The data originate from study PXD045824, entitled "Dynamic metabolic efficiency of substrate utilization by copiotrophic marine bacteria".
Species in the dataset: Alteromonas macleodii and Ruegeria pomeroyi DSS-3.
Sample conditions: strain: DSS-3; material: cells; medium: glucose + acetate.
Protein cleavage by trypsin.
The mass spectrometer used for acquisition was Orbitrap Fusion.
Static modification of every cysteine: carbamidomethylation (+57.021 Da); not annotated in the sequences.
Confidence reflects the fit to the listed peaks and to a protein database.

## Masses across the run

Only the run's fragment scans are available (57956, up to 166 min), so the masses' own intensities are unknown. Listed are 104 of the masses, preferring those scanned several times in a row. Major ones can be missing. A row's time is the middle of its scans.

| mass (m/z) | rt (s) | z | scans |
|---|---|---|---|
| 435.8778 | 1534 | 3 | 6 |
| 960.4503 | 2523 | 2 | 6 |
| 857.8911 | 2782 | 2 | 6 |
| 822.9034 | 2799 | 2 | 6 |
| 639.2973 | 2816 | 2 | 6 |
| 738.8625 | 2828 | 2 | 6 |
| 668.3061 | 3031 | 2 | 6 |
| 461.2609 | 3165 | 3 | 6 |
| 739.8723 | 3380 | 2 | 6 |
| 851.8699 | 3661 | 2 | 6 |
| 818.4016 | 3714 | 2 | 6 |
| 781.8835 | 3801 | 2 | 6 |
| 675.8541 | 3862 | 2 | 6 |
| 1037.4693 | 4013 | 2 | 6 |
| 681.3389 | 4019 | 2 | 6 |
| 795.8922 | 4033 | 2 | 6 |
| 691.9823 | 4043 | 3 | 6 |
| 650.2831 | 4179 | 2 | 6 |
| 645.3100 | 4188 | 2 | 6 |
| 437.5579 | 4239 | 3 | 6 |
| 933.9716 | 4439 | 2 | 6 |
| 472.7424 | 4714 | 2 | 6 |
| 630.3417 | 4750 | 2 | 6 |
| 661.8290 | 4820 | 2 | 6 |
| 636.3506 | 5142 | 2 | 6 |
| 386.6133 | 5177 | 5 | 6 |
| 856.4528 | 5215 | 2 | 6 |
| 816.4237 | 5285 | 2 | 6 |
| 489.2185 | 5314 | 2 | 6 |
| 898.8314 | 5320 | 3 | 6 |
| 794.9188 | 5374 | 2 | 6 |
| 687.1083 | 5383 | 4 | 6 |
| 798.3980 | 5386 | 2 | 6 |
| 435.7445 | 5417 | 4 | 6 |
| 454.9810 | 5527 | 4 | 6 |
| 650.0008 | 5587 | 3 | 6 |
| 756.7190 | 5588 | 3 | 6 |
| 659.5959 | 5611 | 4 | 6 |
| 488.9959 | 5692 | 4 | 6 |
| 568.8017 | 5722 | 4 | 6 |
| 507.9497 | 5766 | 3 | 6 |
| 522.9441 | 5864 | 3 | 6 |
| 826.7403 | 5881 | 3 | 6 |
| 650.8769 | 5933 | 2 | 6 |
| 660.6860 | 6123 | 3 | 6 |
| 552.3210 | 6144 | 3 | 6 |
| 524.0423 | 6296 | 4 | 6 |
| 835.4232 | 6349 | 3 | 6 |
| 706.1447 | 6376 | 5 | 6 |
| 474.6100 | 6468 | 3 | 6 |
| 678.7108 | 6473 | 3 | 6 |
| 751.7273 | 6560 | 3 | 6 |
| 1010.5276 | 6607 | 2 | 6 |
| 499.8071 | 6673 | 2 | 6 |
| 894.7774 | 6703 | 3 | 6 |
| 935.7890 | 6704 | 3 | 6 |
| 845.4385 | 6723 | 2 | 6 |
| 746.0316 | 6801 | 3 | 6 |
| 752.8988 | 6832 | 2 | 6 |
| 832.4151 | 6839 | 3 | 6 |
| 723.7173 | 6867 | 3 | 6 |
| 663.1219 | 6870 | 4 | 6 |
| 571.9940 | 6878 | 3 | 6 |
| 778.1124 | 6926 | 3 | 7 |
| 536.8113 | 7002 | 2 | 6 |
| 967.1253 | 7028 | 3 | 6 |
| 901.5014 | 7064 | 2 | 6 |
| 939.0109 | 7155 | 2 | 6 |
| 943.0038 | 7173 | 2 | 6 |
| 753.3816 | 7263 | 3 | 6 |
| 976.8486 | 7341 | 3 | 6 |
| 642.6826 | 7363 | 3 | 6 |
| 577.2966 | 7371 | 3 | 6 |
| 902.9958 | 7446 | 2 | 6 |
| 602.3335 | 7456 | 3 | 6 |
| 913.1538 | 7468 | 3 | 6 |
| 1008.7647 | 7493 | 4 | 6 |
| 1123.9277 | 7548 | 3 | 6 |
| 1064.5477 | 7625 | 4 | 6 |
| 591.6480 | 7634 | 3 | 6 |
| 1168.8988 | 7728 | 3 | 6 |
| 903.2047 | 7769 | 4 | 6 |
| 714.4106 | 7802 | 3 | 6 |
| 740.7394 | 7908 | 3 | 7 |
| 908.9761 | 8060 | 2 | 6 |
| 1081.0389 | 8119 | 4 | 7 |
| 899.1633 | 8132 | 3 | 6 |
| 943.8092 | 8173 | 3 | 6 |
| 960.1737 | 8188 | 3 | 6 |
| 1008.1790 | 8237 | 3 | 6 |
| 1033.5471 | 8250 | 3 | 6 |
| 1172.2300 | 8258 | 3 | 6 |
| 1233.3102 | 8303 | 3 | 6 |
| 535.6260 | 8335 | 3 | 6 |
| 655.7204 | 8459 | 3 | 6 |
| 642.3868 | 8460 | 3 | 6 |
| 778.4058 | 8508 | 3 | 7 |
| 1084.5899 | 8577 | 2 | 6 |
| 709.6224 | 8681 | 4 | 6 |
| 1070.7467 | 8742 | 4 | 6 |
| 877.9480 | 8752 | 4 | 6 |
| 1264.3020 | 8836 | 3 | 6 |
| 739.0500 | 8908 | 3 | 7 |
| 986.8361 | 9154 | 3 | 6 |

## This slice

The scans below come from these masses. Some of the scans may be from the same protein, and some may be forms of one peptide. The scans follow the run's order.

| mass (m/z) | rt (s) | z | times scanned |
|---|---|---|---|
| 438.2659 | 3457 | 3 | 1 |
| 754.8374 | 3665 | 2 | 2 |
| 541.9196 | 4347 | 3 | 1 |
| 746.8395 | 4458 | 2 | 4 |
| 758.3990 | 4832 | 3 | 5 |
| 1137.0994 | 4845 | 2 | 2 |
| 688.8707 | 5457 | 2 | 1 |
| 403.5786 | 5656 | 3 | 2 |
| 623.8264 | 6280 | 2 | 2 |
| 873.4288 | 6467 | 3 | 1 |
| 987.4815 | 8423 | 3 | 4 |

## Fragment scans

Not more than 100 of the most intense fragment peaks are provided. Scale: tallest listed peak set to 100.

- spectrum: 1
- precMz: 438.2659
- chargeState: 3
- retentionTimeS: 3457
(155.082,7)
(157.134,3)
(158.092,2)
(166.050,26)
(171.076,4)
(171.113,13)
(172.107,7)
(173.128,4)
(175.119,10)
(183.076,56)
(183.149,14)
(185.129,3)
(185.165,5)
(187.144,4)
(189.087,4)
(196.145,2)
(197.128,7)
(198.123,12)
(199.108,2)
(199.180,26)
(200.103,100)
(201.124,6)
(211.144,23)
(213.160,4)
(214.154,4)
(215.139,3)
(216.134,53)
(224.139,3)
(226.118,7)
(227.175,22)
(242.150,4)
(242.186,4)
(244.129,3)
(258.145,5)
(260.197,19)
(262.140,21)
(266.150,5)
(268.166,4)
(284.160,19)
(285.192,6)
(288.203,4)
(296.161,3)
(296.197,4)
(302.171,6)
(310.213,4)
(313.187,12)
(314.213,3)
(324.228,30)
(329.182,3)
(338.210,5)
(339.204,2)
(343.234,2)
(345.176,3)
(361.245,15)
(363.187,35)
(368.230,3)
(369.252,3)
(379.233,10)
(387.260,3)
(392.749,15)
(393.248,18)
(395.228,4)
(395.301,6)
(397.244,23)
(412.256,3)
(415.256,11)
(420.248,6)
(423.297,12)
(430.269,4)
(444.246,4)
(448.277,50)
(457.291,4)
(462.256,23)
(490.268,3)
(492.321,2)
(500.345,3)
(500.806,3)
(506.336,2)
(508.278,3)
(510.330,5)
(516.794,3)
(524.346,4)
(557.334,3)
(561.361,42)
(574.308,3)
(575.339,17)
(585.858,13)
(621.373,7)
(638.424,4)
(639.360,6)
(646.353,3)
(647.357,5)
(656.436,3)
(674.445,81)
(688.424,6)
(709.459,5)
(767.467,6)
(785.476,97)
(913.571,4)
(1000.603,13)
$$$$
Fragment matches: 262.14 = y2+ | 363.19 = y3+ | 462.26 = y4+ | 575.34 = y5+ | 688.42 = y6+ | 785.48 = y7+ | 913.57 = y8+ | 457.29 = y8++ | 1000.60 = y9+ | 500.81 = y9++ | 585.86 = y11++ | 621.37 = y12++ | 200.10 = b3+ | 313.19 = b4+ | 244.13 = y2-H2O+ | 345.18 = y3-H2O+ | 444.25 = y4-H2O+ | 557.33 = y5-H2O+ | 767.47 = y7-H2O+ | 172.11 = a3+ | 285.19 = a4+ | 242.15 = internal AGI | 258.15 = internal GIS | 324.23 = internal PLL | 329.18 = internal AGIS | 423.30 = internal PLLV | 524.35 = internal PLLVT
Leading candidate: AAGISKPLLVTDK, 0.99
Likely co-fragmented peptide: AQLISTIK [z=2] - 260.20 = y2+ | 361.25 = y3+ | 448.28 = y4+ | 561.36 = y5+ | 674.45 = y6+

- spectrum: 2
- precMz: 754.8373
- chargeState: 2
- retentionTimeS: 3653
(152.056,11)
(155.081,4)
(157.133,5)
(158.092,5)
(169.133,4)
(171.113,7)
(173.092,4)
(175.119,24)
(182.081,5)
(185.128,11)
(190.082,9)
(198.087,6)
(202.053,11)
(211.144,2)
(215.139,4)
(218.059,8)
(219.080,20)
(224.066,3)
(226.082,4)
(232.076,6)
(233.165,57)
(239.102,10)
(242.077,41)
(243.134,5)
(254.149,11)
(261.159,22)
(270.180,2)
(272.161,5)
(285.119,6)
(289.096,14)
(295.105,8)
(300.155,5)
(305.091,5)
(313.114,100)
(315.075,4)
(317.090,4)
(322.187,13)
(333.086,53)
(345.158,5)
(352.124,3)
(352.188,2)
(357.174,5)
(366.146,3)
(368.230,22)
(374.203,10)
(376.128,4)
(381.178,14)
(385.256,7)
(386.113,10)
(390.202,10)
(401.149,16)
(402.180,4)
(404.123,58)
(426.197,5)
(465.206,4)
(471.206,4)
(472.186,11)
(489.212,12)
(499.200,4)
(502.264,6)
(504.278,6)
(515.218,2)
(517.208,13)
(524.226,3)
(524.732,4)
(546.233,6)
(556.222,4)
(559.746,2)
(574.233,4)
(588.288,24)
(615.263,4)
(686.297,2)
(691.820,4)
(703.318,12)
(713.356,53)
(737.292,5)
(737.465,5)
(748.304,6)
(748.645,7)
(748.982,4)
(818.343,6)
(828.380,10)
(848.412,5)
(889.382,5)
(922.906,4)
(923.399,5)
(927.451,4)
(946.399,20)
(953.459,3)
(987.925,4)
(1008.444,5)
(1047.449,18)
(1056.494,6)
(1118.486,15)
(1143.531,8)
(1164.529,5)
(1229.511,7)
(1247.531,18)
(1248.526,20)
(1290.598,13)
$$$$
Fragment matches: 175.12 = y1+ | 502.26 = y4+ | 713.36 = y6+ | 828.38 = y7+ | 927.45 = y8+ | 1056.49 = y9+ | 1143.53 = y10+ | 1290.60 = y11+ | 219.08 = b2+ | 366.15 = b3+ | 158.09 = y1-NH3+ | 155.08 = b2-CH4SO+
Leading candidate: AM(ox)FSEVDPNPTER, 0.90

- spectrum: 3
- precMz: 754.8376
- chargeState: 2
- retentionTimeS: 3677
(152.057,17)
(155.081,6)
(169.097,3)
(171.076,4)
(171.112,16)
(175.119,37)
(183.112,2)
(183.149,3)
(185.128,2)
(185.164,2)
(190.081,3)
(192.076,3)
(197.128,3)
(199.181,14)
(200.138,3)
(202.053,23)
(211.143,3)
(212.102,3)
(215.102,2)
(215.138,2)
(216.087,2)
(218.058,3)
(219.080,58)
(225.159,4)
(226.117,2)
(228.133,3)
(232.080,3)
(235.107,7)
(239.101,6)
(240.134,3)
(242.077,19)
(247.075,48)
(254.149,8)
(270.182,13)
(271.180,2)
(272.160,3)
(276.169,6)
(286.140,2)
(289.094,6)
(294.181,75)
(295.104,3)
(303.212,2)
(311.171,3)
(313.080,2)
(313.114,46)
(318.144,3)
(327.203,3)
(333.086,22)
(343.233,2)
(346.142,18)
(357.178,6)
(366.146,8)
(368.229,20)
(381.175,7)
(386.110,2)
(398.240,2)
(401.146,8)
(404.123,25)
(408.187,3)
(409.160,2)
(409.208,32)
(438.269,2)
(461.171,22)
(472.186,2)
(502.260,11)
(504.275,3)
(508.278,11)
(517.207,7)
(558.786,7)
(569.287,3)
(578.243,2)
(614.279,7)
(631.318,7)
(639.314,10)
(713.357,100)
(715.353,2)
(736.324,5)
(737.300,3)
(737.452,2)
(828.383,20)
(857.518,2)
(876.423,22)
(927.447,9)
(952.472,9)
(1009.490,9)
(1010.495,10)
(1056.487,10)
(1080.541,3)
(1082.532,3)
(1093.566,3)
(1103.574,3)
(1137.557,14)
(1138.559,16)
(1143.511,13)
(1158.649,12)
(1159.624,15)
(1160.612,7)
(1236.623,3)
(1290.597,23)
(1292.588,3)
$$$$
Same precursor as scan 2 and at about the same time. The peaks in common include scan 2's y1+, y4+, y6+, y7+, y8+, y9+, y10+ and y11+.
Fragment matches: 175.12 = y1+ | 502.26 = y4+ | 713.36 = y6+ | 357.18 = y6++ | 828.38 = y7+ | 927.45 = y8+ | 1056.49 = y9+ | 1143.51 = y10+ | 1290.60 = y11+ | 219.08 = b2+ | 366.15 = b3+ | 155.08 = b2-CH4SO+
Leading candidate: AM(ox)FSEVDPNPTER, 0.99

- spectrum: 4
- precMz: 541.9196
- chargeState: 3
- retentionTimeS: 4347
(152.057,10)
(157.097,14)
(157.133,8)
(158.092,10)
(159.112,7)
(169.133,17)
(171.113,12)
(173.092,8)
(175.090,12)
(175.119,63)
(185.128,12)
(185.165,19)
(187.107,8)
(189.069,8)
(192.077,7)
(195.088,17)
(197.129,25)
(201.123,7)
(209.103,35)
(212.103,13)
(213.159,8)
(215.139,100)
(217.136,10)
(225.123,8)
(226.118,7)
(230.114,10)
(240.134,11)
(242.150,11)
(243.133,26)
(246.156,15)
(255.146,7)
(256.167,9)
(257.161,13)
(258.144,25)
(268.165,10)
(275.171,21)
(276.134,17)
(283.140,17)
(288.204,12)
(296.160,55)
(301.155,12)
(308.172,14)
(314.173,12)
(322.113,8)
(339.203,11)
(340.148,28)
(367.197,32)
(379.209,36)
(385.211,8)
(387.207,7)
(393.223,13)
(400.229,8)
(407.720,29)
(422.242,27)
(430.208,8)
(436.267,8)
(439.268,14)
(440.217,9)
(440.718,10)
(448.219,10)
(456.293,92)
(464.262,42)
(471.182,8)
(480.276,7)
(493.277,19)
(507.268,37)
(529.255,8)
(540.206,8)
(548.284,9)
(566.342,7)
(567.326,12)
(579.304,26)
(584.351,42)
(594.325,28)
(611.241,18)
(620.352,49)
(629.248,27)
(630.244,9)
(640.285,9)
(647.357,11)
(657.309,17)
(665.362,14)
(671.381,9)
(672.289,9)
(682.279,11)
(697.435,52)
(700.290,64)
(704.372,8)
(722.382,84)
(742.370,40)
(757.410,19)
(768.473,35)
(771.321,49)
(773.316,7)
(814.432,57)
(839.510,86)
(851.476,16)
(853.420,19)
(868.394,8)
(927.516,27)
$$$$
Fragment matches: 275.17 = y2+ | 422.24 = y3+ | 493.28 = y4+ | 594.33 = y5+ | 665.36 = y6+ | 722.38 = y7+ | 853.42 = y8+ | 209.10 = b2+ | 340.15 = b3+ | 471.18 = b4+ | 629.25 = b6+ | 700.29 = b7+ | 771.32 = b8+ | 257.16 = y2-H2O+ | 258.14 = y2-NH3+ | 647.36 = y6-H2O+ | 704.37 = y7-H2O+ | 540.21 = b5-H2O+ | 611.24 = b6-H2O+ | 682.28 = b7-H2O+ | 212.10 = internal SAA-H2O | 230.11 = internal SAA | 448.22 = internal TAFQ
Leading candidate: AHMMSAAAMGATAFQK, 0.99
Likely co-fragmented peptide: EIAALQPALR [z=2] - 175.12 = y1+ | 243.13 = b2+ | 288.20 = y2+ | 314.17 = b3+ | 456.29 = y4+ | 584.35 = y5+ | 697.44 = y6+ | 768.47 = y7+ | 839.51 = y8+

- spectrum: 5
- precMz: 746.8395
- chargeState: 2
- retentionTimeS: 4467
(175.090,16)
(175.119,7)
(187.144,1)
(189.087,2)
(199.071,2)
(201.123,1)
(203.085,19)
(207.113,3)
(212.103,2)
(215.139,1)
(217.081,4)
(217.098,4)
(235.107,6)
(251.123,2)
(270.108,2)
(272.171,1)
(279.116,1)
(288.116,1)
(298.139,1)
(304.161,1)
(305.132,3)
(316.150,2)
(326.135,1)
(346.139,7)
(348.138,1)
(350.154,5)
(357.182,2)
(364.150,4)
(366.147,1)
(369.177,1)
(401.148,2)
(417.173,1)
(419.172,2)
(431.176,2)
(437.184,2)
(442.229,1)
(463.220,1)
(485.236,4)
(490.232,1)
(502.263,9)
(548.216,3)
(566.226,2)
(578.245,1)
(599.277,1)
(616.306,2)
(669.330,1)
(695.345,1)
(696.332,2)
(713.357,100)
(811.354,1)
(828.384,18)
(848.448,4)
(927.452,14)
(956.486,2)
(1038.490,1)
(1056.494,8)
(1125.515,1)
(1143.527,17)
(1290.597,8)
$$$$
Relative to scan 2, the neutral mass is about 16.00 Da lighter. Shared peaks include that scan's y1+, y4+, y6+, y7+, y8+, y9+, y10+ and y11+. Moved by the same mass: scan 2's b2+ to 203.09, b3+ to 350.15.
Fragment matches: 175.12 = y1+ | 304.16 = y2+ | 502.26 = y4+ | 616.31 = y5+ | 713.36 = y6+ | 357.18 = y6++ | 828.38 = y7+ | 927.45 = y8+ | 1056.49 = y9+ | 1143.53 = y10+ | 1290.60 = y11+ | 203.09 = b2+ | 350.15 = b3+ | 437.18 = b4+ | 566.23 = b5+ | 485.24 = y4-NH3+ | 599.28 = y5-NH3+ | 695.35 = y6-H2O+ | 696.33 = y6-NH3+ | 811.35 = y7-NH3+ | 1038.49 = y9-H2O+ | 1125.52 = y10-H2O+ | 419.17 = b4-H2O+ | 548.22 = b5-H2O+ | 175.09 = a2+ | 189.09 = internal SE-CO | 199.07 = internal SE-H2O | 207.11 = internal FS-CO | 212.10 = internal PN | 217.08 = internal SE | 217.10 = internal FS-H2O | 235.11 = internal FS | 251.12 = internal MF-CO | 279.12 = internal MF | 298.14 = internal SEV-H2O | 316.15 = internal SEV | 346.14 = internal FSE-H2O | 348.14 = internal MFS-H2O | 364.15 = internal FSE | 366.15 = internal MFS | 431.18 = internal SEVD | 463.22 = internal FSEV
Leading candidate: AMFSEVDPNPTER, 0.99

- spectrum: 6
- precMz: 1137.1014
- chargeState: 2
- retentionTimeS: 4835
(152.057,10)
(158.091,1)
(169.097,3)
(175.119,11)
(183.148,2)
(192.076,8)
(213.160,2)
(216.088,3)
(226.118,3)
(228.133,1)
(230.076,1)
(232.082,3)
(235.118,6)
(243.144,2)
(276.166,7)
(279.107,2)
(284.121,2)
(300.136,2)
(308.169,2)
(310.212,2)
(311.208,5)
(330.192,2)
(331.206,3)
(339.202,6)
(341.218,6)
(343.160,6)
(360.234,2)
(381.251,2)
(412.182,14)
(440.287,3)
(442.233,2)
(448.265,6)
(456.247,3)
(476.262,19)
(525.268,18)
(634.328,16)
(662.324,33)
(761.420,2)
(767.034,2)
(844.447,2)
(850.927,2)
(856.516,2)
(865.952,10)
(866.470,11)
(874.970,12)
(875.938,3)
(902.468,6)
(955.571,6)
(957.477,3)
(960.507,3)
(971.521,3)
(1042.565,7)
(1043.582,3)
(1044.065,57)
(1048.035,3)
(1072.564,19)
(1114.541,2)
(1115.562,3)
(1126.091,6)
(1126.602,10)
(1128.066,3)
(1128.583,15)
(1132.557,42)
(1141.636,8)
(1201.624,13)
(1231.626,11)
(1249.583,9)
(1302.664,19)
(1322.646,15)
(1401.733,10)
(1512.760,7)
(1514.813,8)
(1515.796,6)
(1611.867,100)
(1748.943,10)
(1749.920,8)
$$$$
Fragment matches: 175.12 = y1+ | 331.21 = y3+ | 1132.56 = y12+ | 1231.63 = y13+ | 1302.66 = y14+ | 1401.73 = y15+ | 1514.81 = y16+ | 1611.87 = y17+ | 874.97 = y18++ | 1044.07 = y22++ | 284.12 = b3+ | 412.18 = b5+ | 525.27 = b6+ | 662.32 = b7+ | 971.52 = b10+ | 1042.57 = b11+ | 1141.64 = b12+ | 158.09 = y1-NH3+ | 1114.54 = y12-H2O+ | 634.33 = a7+ | 1128.58 = parent-NH3++ | 169.10 = internal PA | 213.16 = internal IV | 226.12 = internal PAG | 235.12 = internal HP | 308.17 = internal GIH | 310.21 = internal PIV | 339.20 = internal PAGI | 381.25 = internal PIVA | 476.26 = internal PAGIH
Leading candidate: ADPAGIHPIVAVPTTAGTGSEVGR, 0.99

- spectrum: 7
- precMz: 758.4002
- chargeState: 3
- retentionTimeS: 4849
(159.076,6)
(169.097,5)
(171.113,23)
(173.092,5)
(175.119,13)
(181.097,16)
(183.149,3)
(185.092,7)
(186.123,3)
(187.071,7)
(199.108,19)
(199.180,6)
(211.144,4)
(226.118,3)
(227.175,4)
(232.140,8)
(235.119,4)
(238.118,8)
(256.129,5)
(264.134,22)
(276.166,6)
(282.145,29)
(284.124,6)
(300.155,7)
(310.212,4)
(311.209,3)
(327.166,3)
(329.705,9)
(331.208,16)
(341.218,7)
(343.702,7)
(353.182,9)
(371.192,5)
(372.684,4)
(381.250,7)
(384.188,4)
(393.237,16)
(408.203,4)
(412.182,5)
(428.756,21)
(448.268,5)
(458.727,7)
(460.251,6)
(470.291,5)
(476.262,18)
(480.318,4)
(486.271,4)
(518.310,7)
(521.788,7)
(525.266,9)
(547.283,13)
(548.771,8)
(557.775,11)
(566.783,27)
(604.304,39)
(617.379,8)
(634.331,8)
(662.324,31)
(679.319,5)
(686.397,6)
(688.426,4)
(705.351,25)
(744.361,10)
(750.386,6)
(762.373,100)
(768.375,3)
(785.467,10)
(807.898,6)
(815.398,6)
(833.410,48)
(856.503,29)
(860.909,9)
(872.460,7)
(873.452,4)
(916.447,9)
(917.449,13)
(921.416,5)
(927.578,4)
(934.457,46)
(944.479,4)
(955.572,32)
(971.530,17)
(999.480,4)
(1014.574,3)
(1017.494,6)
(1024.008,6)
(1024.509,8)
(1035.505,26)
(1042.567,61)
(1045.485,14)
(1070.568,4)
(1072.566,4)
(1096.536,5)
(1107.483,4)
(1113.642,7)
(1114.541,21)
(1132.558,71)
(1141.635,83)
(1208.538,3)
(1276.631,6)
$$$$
The same neutral mass as scan 6, in a different charge state and at about the same time. The peaks in common include that scan's b6+, b7+, b10+, b11+, b12+, y1+, y3+ and y12+.
Fragment matches: 175.12 = y1+ | 232.14 = y2+ | 331.21 = y3+ | 460.25 = y4+ | 547.28 = y5+ | 604.30 = y6+ | 705.35 = y7+ | 353.18 = y7++ | 762.37 = y8+ | 833.41 = y9+ | 934.46 = y10+ | 1035.51 = y11+ | 1132.56 = y12+ | 566.78 = y12++ | 187.07 = b2+ | 284.12 = b3+ | 412.18 = b5+ | 525.27 = b6+ | 662.32 = b7+ | 872.46 = b9+ | 971.53 = b10+ | 486.27 = b10++ | 1042.57 = b11+ | 521.79 = b11++ | 1141.64 = b12+ | 744.36 = y8-H2O+ | 372.68 = y8-H2O++ | 815.40 = y9-H2O+ | 408.20 = y9-H2O++ | 916.45 = y10-H2O+ | 458.73 = y10-H2O++ | 1017.49 = y11-H2O+ | 1114.54 = y12-H2O+ | 557.78 = y12-H2O++ | 159.08 = a2+ | 256.13 = a3+ | 384.19 = a5+ | 634.33 = a7+ | 1014.57 = a11+ | 1113.64 = a12+ | 169.10 = internal PA | 171.11 = internal GI | 173.09 = internal TA | 181.10 = internal PT-H2O | 183.15 = internal PI-CO | 199.11 = internal PT | 211.14 = internal PI | 226.12 = internal PAG | 235.12 = internal HP | 282.15 = internal PTT-H2O | 300.16 = internal PTT | 310.21 = internal PIV | 371.19 = internal PTTA | 381.25 = internal PIVA | 476.26 = internal PAGIH | 480.32 = internal PIVAV
Leading candidate: ADPAGIHPIVAVPTTAGTGSEVGR, 0.99

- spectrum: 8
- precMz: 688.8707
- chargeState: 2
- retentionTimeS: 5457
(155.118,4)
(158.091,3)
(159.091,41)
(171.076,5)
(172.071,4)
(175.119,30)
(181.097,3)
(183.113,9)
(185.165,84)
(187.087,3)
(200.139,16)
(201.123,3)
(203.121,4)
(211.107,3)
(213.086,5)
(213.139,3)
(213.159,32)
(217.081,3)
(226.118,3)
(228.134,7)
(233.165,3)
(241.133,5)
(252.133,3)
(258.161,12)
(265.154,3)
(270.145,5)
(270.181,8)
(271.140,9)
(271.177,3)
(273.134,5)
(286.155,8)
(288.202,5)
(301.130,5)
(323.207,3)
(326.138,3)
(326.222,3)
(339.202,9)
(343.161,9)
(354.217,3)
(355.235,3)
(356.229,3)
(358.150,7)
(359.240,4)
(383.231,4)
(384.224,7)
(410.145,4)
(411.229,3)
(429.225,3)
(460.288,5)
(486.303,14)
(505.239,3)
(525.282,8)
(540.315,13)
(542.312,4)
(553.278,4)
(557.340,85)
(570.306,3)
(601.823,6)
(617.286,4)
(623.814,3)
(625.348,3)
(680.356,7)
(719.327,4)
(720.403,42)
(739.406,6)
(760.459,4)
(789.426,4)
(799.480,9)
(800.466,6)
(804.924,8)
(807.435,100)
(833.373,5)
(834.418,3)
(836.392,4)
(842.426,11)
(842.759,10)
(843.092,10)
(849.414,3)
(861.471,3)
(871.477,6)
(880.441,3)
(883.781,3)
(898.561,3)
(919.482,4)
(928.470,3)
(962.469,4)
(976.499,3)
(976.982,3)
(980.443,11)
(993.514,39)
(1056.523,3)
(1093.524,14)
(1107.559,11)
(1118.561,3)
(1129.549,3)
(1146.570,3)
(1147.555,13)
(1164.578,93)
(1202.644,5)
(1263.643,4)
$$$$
Fragment matches: 175.12 = y1+ | 288.20 = y2+ | 359.24 = y3+ | 460.29 = y4+ | 557.34 = y5+ | 720.40 = y6+ | 807.44 = y7+ | 993.51 = y8+ | 1107.56 = y9+ | 1164.58 = y10+ | 1263.64 = y11+ | 213.16 = b2+ | 270.18 = b3+ | 384.22 = b4+ | 570.31 = b5+ | 158.09 = y1-NH3+ | 271.18 = y2-NH3+ | 540.32 = y5-NH3+ | 789.43 = y7-H2O+ | 1146.57 = y10-H2O+ | 1147.56 = y10-NH3+ | 623.81 = y11-NH3++ | 553.28 = b5-NH3+ | 185.17 = a2+ | 356.23 = a4+ | 542.31 = a5+ | 680.36 = parent-NH3++ | 172.07 = internal GN | 252.13 = internal PTA-H2O | 270.15 = internal PTA | 271.14 = internal VGN | 273.13 = internal NW-CO | 301.13 = internal NW | 358.15 = internal GNW | 383.23 = internal PTAI | 159.09 = imm(W)
Leading candidate: LVGNWSYPTAIR, 0.99

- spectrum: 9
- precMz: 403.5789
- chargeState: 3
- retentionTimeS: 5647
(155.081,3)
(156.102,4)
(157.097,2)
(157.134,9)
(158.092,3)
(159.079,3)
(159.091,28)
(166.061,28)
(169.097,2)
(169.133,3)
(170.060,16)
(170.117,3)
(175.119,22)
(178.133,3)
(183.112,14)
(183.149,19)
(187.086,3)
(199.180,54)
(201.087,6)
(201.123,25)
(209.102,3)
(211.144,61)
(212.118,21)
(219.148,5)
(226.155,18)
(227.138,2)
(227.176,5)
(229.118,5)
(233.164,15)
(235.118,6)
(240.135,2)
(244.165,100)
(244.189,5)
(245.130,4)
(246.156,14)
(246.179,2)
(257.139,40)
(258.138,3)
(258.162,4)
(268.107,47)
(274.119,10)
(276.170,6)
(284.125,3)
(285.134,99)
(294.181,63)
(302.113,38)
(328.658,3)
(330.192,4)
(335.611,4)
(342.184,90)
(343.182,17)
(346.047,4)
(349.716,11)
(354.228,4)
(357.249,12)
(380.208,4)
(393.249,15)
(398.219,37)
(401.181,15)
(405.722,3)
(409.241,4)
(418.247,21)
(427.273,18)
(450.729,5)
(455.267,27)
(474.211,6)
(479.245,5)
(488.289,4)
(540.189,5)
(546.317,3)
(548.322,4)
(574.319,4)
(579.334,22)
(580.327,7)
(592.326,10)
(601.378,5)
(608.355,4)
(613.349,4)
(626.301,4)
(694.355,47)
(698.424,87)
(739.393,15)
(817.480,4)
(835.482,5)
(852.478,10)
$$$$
Fragment matches: 244.17 = y2+ | 357.25 = y3+ | 488.29 = y4+ | 601.38 = y5+ | 698.42 = y6+ | 349.72 = y6++ | 835.48 = y7+ | 418.25 = y7++ | 548.32 = y9++ | 227.18 = b2+ | 608.36 = b5+ | 852.48 = b7+ | 226.16 = y2-H2O+ | 227.14 = y2-NH3+ | 199.18 = a2+ | 342.18 = internal PLM | 398.22 = internal IFH | 455.27 = internal PLML | 479.25 = internal HPLM
Leading candidate: IIFHPLMLPK, 0.99

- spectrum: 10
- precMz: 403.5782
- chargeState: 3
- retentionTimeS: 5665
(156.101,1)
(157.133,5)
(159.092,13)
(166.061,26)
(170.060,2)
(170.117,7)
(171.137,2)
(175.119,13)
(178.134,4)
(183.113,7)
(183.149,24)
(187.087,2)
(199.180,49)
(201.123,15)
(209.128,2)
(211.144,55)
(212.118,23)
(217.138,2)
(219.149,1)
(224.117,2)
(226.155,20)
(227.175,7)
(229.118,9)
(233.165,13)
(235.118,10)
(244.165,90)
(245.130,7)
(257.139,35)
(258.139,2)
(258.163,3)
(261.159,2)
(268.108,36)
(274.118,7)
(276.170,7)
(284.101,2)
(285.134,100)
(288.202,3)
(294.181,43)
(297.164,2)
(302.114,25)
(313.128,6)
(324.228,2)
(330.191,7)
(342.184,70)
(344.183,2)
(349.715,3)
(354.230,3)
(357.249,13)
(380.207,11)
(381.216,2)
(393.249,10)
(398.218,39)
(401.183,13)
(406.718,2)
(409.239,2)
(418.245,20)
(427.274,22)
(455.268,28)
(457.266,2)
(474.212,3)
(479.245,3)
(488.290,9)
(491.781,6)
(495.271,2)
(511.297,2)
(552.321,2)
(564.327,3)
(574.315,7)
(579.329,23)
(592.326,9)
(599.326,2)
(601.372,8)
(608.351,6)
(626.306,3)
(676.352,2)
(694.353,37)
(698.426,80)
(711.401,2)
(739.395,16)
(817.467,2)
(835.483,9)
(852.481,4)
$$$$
Same precursor as scan 9 and at about the same time. Shared peaks include scan 9's y2+, y3+, y4+, y5+, y6+, y6++, y7+ and y7++.
Fragment matches: 244.17 = y2+ | 357.25 = y3+ | 488.29 = y4+ | 601.37 = y5+ | 698.43 = y6+ | 349.72 = y6++ | 835.48 = y7+ | 418.25 = y7++ | 491.78 = y8++ | 227.18 = b2+ | 511.30 = b4+ | 608.35 = b5+ | 852.48 = b7+ | 226.16 = y2-H2O+ | 199.18 = a2+ | 342.18 = internal PLM | 398.22 = internal IFH | 455.27 = internal PLML | 479.25 = internal HPLM | 495.27 = internal IFHP | 552.32 = internal PLMLP
Leading candidate: IIFHPLMLPK, 0.99

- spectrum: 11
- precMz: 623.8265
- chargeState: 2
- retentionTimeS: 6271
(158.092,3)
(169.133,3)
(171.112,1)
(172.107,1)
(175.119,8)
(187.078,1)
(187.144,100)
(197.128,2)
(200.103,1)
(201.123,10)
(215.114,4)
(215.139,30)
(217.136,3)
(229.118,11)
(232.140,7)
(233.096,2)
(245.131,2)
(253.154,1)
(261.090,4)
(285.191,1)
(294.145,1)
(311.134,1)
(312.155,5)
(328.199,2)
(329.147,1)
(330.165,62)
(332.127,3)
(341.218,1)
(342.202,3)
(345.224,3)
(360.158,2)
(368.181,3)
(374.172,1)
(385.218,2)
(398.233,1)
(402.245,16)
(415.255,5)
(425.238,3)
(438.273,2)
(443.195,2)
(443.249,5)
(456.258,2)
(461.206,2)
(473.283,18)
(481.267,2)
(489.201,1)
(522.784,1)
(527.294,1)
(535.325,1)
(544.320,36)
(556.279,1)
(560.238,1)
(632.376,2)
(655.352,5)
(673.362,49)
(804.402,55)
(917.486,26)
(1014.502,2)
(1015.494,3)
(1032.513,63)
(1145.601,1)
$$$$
Fragment matches: 175.12 = y1+ | 232.14 = y2+ | 345.22 = y3+ | 402.25 = y4+ | 473.28 = y5+ | 544.32 = y6+ | 673.36 = y7+ | 804.40 = y8+ | 917.49 = y9+ | 1032.51 = y10+ | 1145.60 = y11+ | 215.14 = b2+ | 330.17 = b3+ | 443.25 = b4+ | 158.09 = y1-NH3+ | 215.11 = y2-NH3+ | 328.20 = y3-NH3+ | 385.22 = y4-NH3+ | 456.26 = y5-NH3+ | 527.29 = y6-NH3+ | 655.35 = y7-H2O+ | 1014.50 = y10-H2O+ | 197.13 = b2-H2O+ | 312.16 = b3-H2O+ | 425.24 = b4-H2O+ | 556.28 = b5-H2O+ | 187.14 = a2+ | 415.26 = a4+ | 171.11 = internal GL | 200.10 = internal AAG | 201.12 = internal LD-CO | 217.14 = internal LM-CO | 229.12 = internal LD | 233.10 = internal ME-CO | 245.13 = internal LM | 261.09 = internal ME | 329.15 = internal EAAG | 332.13 = internal MEA | 342.20 = internal LDL | 360.16 = internal DLM | 374.17 = internal LME | 489.20 = internal DLME
Leading candidate: TLDLMEAAGLGR, 0.99

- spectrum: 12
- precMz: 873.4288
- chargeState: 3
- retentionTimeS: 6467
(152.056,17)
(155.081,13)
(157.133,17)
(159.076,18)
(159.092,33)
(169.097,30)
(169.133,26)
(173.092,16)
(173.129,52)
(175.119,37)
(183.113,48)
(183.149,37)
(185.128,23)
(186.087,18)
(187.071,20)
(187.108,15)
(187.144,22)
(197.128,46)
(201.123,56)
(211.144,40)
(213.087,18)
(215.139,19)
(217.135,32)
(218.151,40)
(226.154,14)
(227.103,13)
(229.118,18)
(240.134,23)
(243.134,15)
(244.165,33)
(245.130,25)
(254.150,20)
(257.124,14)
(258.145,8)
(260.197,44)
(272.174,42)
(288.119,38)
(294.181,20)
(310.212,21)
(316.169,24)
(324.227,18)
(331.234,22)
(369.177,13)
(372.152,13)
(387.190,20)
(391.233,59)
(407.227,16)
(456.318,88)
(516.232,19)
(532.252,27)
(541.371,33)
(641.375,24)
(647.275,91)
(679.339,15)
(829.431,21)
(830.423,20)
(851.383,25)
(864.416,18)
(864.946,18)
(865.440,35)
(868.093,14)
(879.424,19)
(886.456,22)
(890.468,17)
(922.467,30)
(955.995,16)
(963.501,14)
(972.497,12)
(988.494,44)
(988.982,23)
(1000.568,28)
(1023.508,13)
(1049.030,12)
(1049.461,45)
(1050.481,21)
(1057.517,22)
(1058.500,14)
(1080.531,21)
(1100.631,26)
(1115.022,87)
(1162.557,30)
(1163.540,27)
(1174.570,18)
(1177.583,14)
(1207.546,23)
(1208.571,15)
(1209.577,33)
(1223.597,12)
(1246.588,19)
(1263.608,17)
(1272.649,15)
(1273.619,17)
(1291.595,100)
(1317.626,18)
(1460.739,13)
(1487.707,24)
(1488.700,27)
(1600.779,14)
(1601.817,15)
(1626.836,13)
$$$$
Fragment matches: no assignments
Leading candidate: not identified

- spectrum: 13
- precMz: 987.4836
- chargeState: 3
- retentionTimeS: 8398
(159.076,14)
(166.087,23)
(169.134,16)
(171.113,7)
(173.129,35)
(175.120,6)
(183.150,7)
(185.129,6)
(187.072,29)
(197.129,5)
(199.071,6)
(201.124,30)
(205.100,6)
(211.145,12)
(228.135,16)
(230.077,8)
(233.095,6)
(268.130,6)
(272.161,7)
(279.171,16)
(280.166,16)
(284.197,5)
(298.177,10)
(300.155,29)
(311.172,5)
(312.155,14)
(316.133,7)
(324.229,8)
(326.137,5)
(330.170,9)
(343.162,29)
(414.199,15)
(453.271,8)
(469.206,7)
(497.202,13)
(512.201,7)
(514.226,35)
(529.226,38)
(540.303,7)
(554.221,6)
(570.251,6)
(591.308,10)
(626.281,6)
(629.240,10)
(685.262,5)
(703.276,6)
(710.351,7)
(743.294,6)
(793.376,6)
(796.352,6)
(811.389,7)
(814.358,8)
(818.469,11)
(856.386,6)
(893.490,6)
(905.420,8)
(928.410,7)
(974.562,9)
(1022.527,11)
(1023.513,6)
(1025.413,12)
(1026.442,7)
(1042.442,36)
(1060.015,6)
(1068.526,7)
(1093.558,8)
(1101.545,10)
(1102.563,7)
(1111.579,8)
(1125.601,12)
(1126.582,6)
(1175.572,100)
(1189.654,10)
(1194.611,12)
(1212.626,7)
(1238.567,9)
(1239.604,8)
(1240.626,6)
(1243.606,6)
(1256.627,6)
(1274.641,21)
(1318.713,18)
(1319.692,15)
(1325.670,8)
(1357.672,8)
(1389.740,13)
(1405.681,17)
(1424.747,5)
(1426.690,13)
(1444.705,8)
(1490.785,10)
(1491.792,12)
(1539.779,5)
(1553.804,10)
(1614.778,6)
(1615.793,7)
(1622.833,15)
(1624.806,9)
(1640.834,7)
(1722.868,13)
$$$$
Fragment matches: 166.09 = y1+ | 279.17 = y2+ | 818.47 = y7+ | 974.56 = y8+ | 1189.65 = y10+ | 1318.71 = y11+ | 1389.74 = y12+ | 1490.79 = y13+ | 1722.87 = y15+ | 187.07 = b2+ | 300.16 = b3+ | 414.20 = b4+ | 529.23 = b5+ | 626.28 = b6+ | 814.36 = b8+ | 928.41 = b10+ | 1042.44 = b11+ | 1238.57 = b13+ | 512.20 = b5-NH3+ | 796.35 = b8-H2O+ | 1025.41 = b11-NH3+ | 159.08 = a2+ | 272.16 = a3+ | 280.17 = internal PVT-H2O | 298.18 = internal PVT | 311.17 = internal NPV | 324.23 = internal PLL | 343.16 = internal LND | 453.27 = internal PLLE | 514.23 = internal PSTGGN | 540.30 = internal PLLES | 1491.79 = y13+ isotope
Leading candidate: DALNDPSTGGNPVTMTAENTRPLLESLF, 0.99

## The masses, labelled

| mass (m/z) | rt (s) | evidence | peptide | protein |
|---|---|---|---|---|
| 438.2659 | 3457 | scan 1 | AAGISKPLLVTDK | Alcohol dehydrogenase 2 (Q5LQ86) |
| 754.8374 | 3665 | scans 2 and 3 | AM(ox)FSEVDPNPTER | Alcohol dehydrogenase 2 (Q5LQ86) |
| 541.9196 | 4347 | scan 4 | AHMMSAAAMGATAFQK | Alcohol dehydrogenase 2 (Q5LQ86) |
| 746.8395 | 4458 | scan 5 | AMFSEVDPNPTER | Alcohol dehydrogenase 2 (Q5LQ86) |
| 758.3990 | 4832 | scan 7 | ADPAGIHPIVAVPTTAGTGSEVGR | Alcohol dehydrogenase 2 (Q5LQ86) |
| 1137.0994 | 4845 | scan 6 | ADPAGIHPIVAVPTTAGTGSEVGR | Alcohol dehydrogenase 2 (Q5LQ86) |
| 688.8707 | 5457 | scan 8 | LVGNWSYPTAIR | Alcohol dehydrogenase 2 (Q5LQ86) |
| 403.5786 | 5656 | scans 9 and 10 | IIFHPLMLPK | Alcohol dehydrogenase 2 (Q5LQ86) |
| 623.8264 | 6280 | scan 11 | TLDLMEAAGLGR | Alcohol dehydrogenase 2 (Q5LQ86) |
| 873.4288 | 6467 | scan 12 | unknown | - |
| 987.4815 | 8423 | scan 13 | DALNDPSTGGNPVTMTAENTRPLLESLF | Alcohol dehydrogenase 2 (Q5LQ86) |

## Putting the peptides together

- Scans 1, 2, 3, 4, 5, 6, 7, 8, 9, 10, 11 and 13: 8 peptides of Alcohol dehydrogenase 2 (SPO2609, Q5LQ86). These scans cover residues 3-14, 29-41, 52-76, 131-154, 168-177, 247-262 and 354-381 of its 381 residues.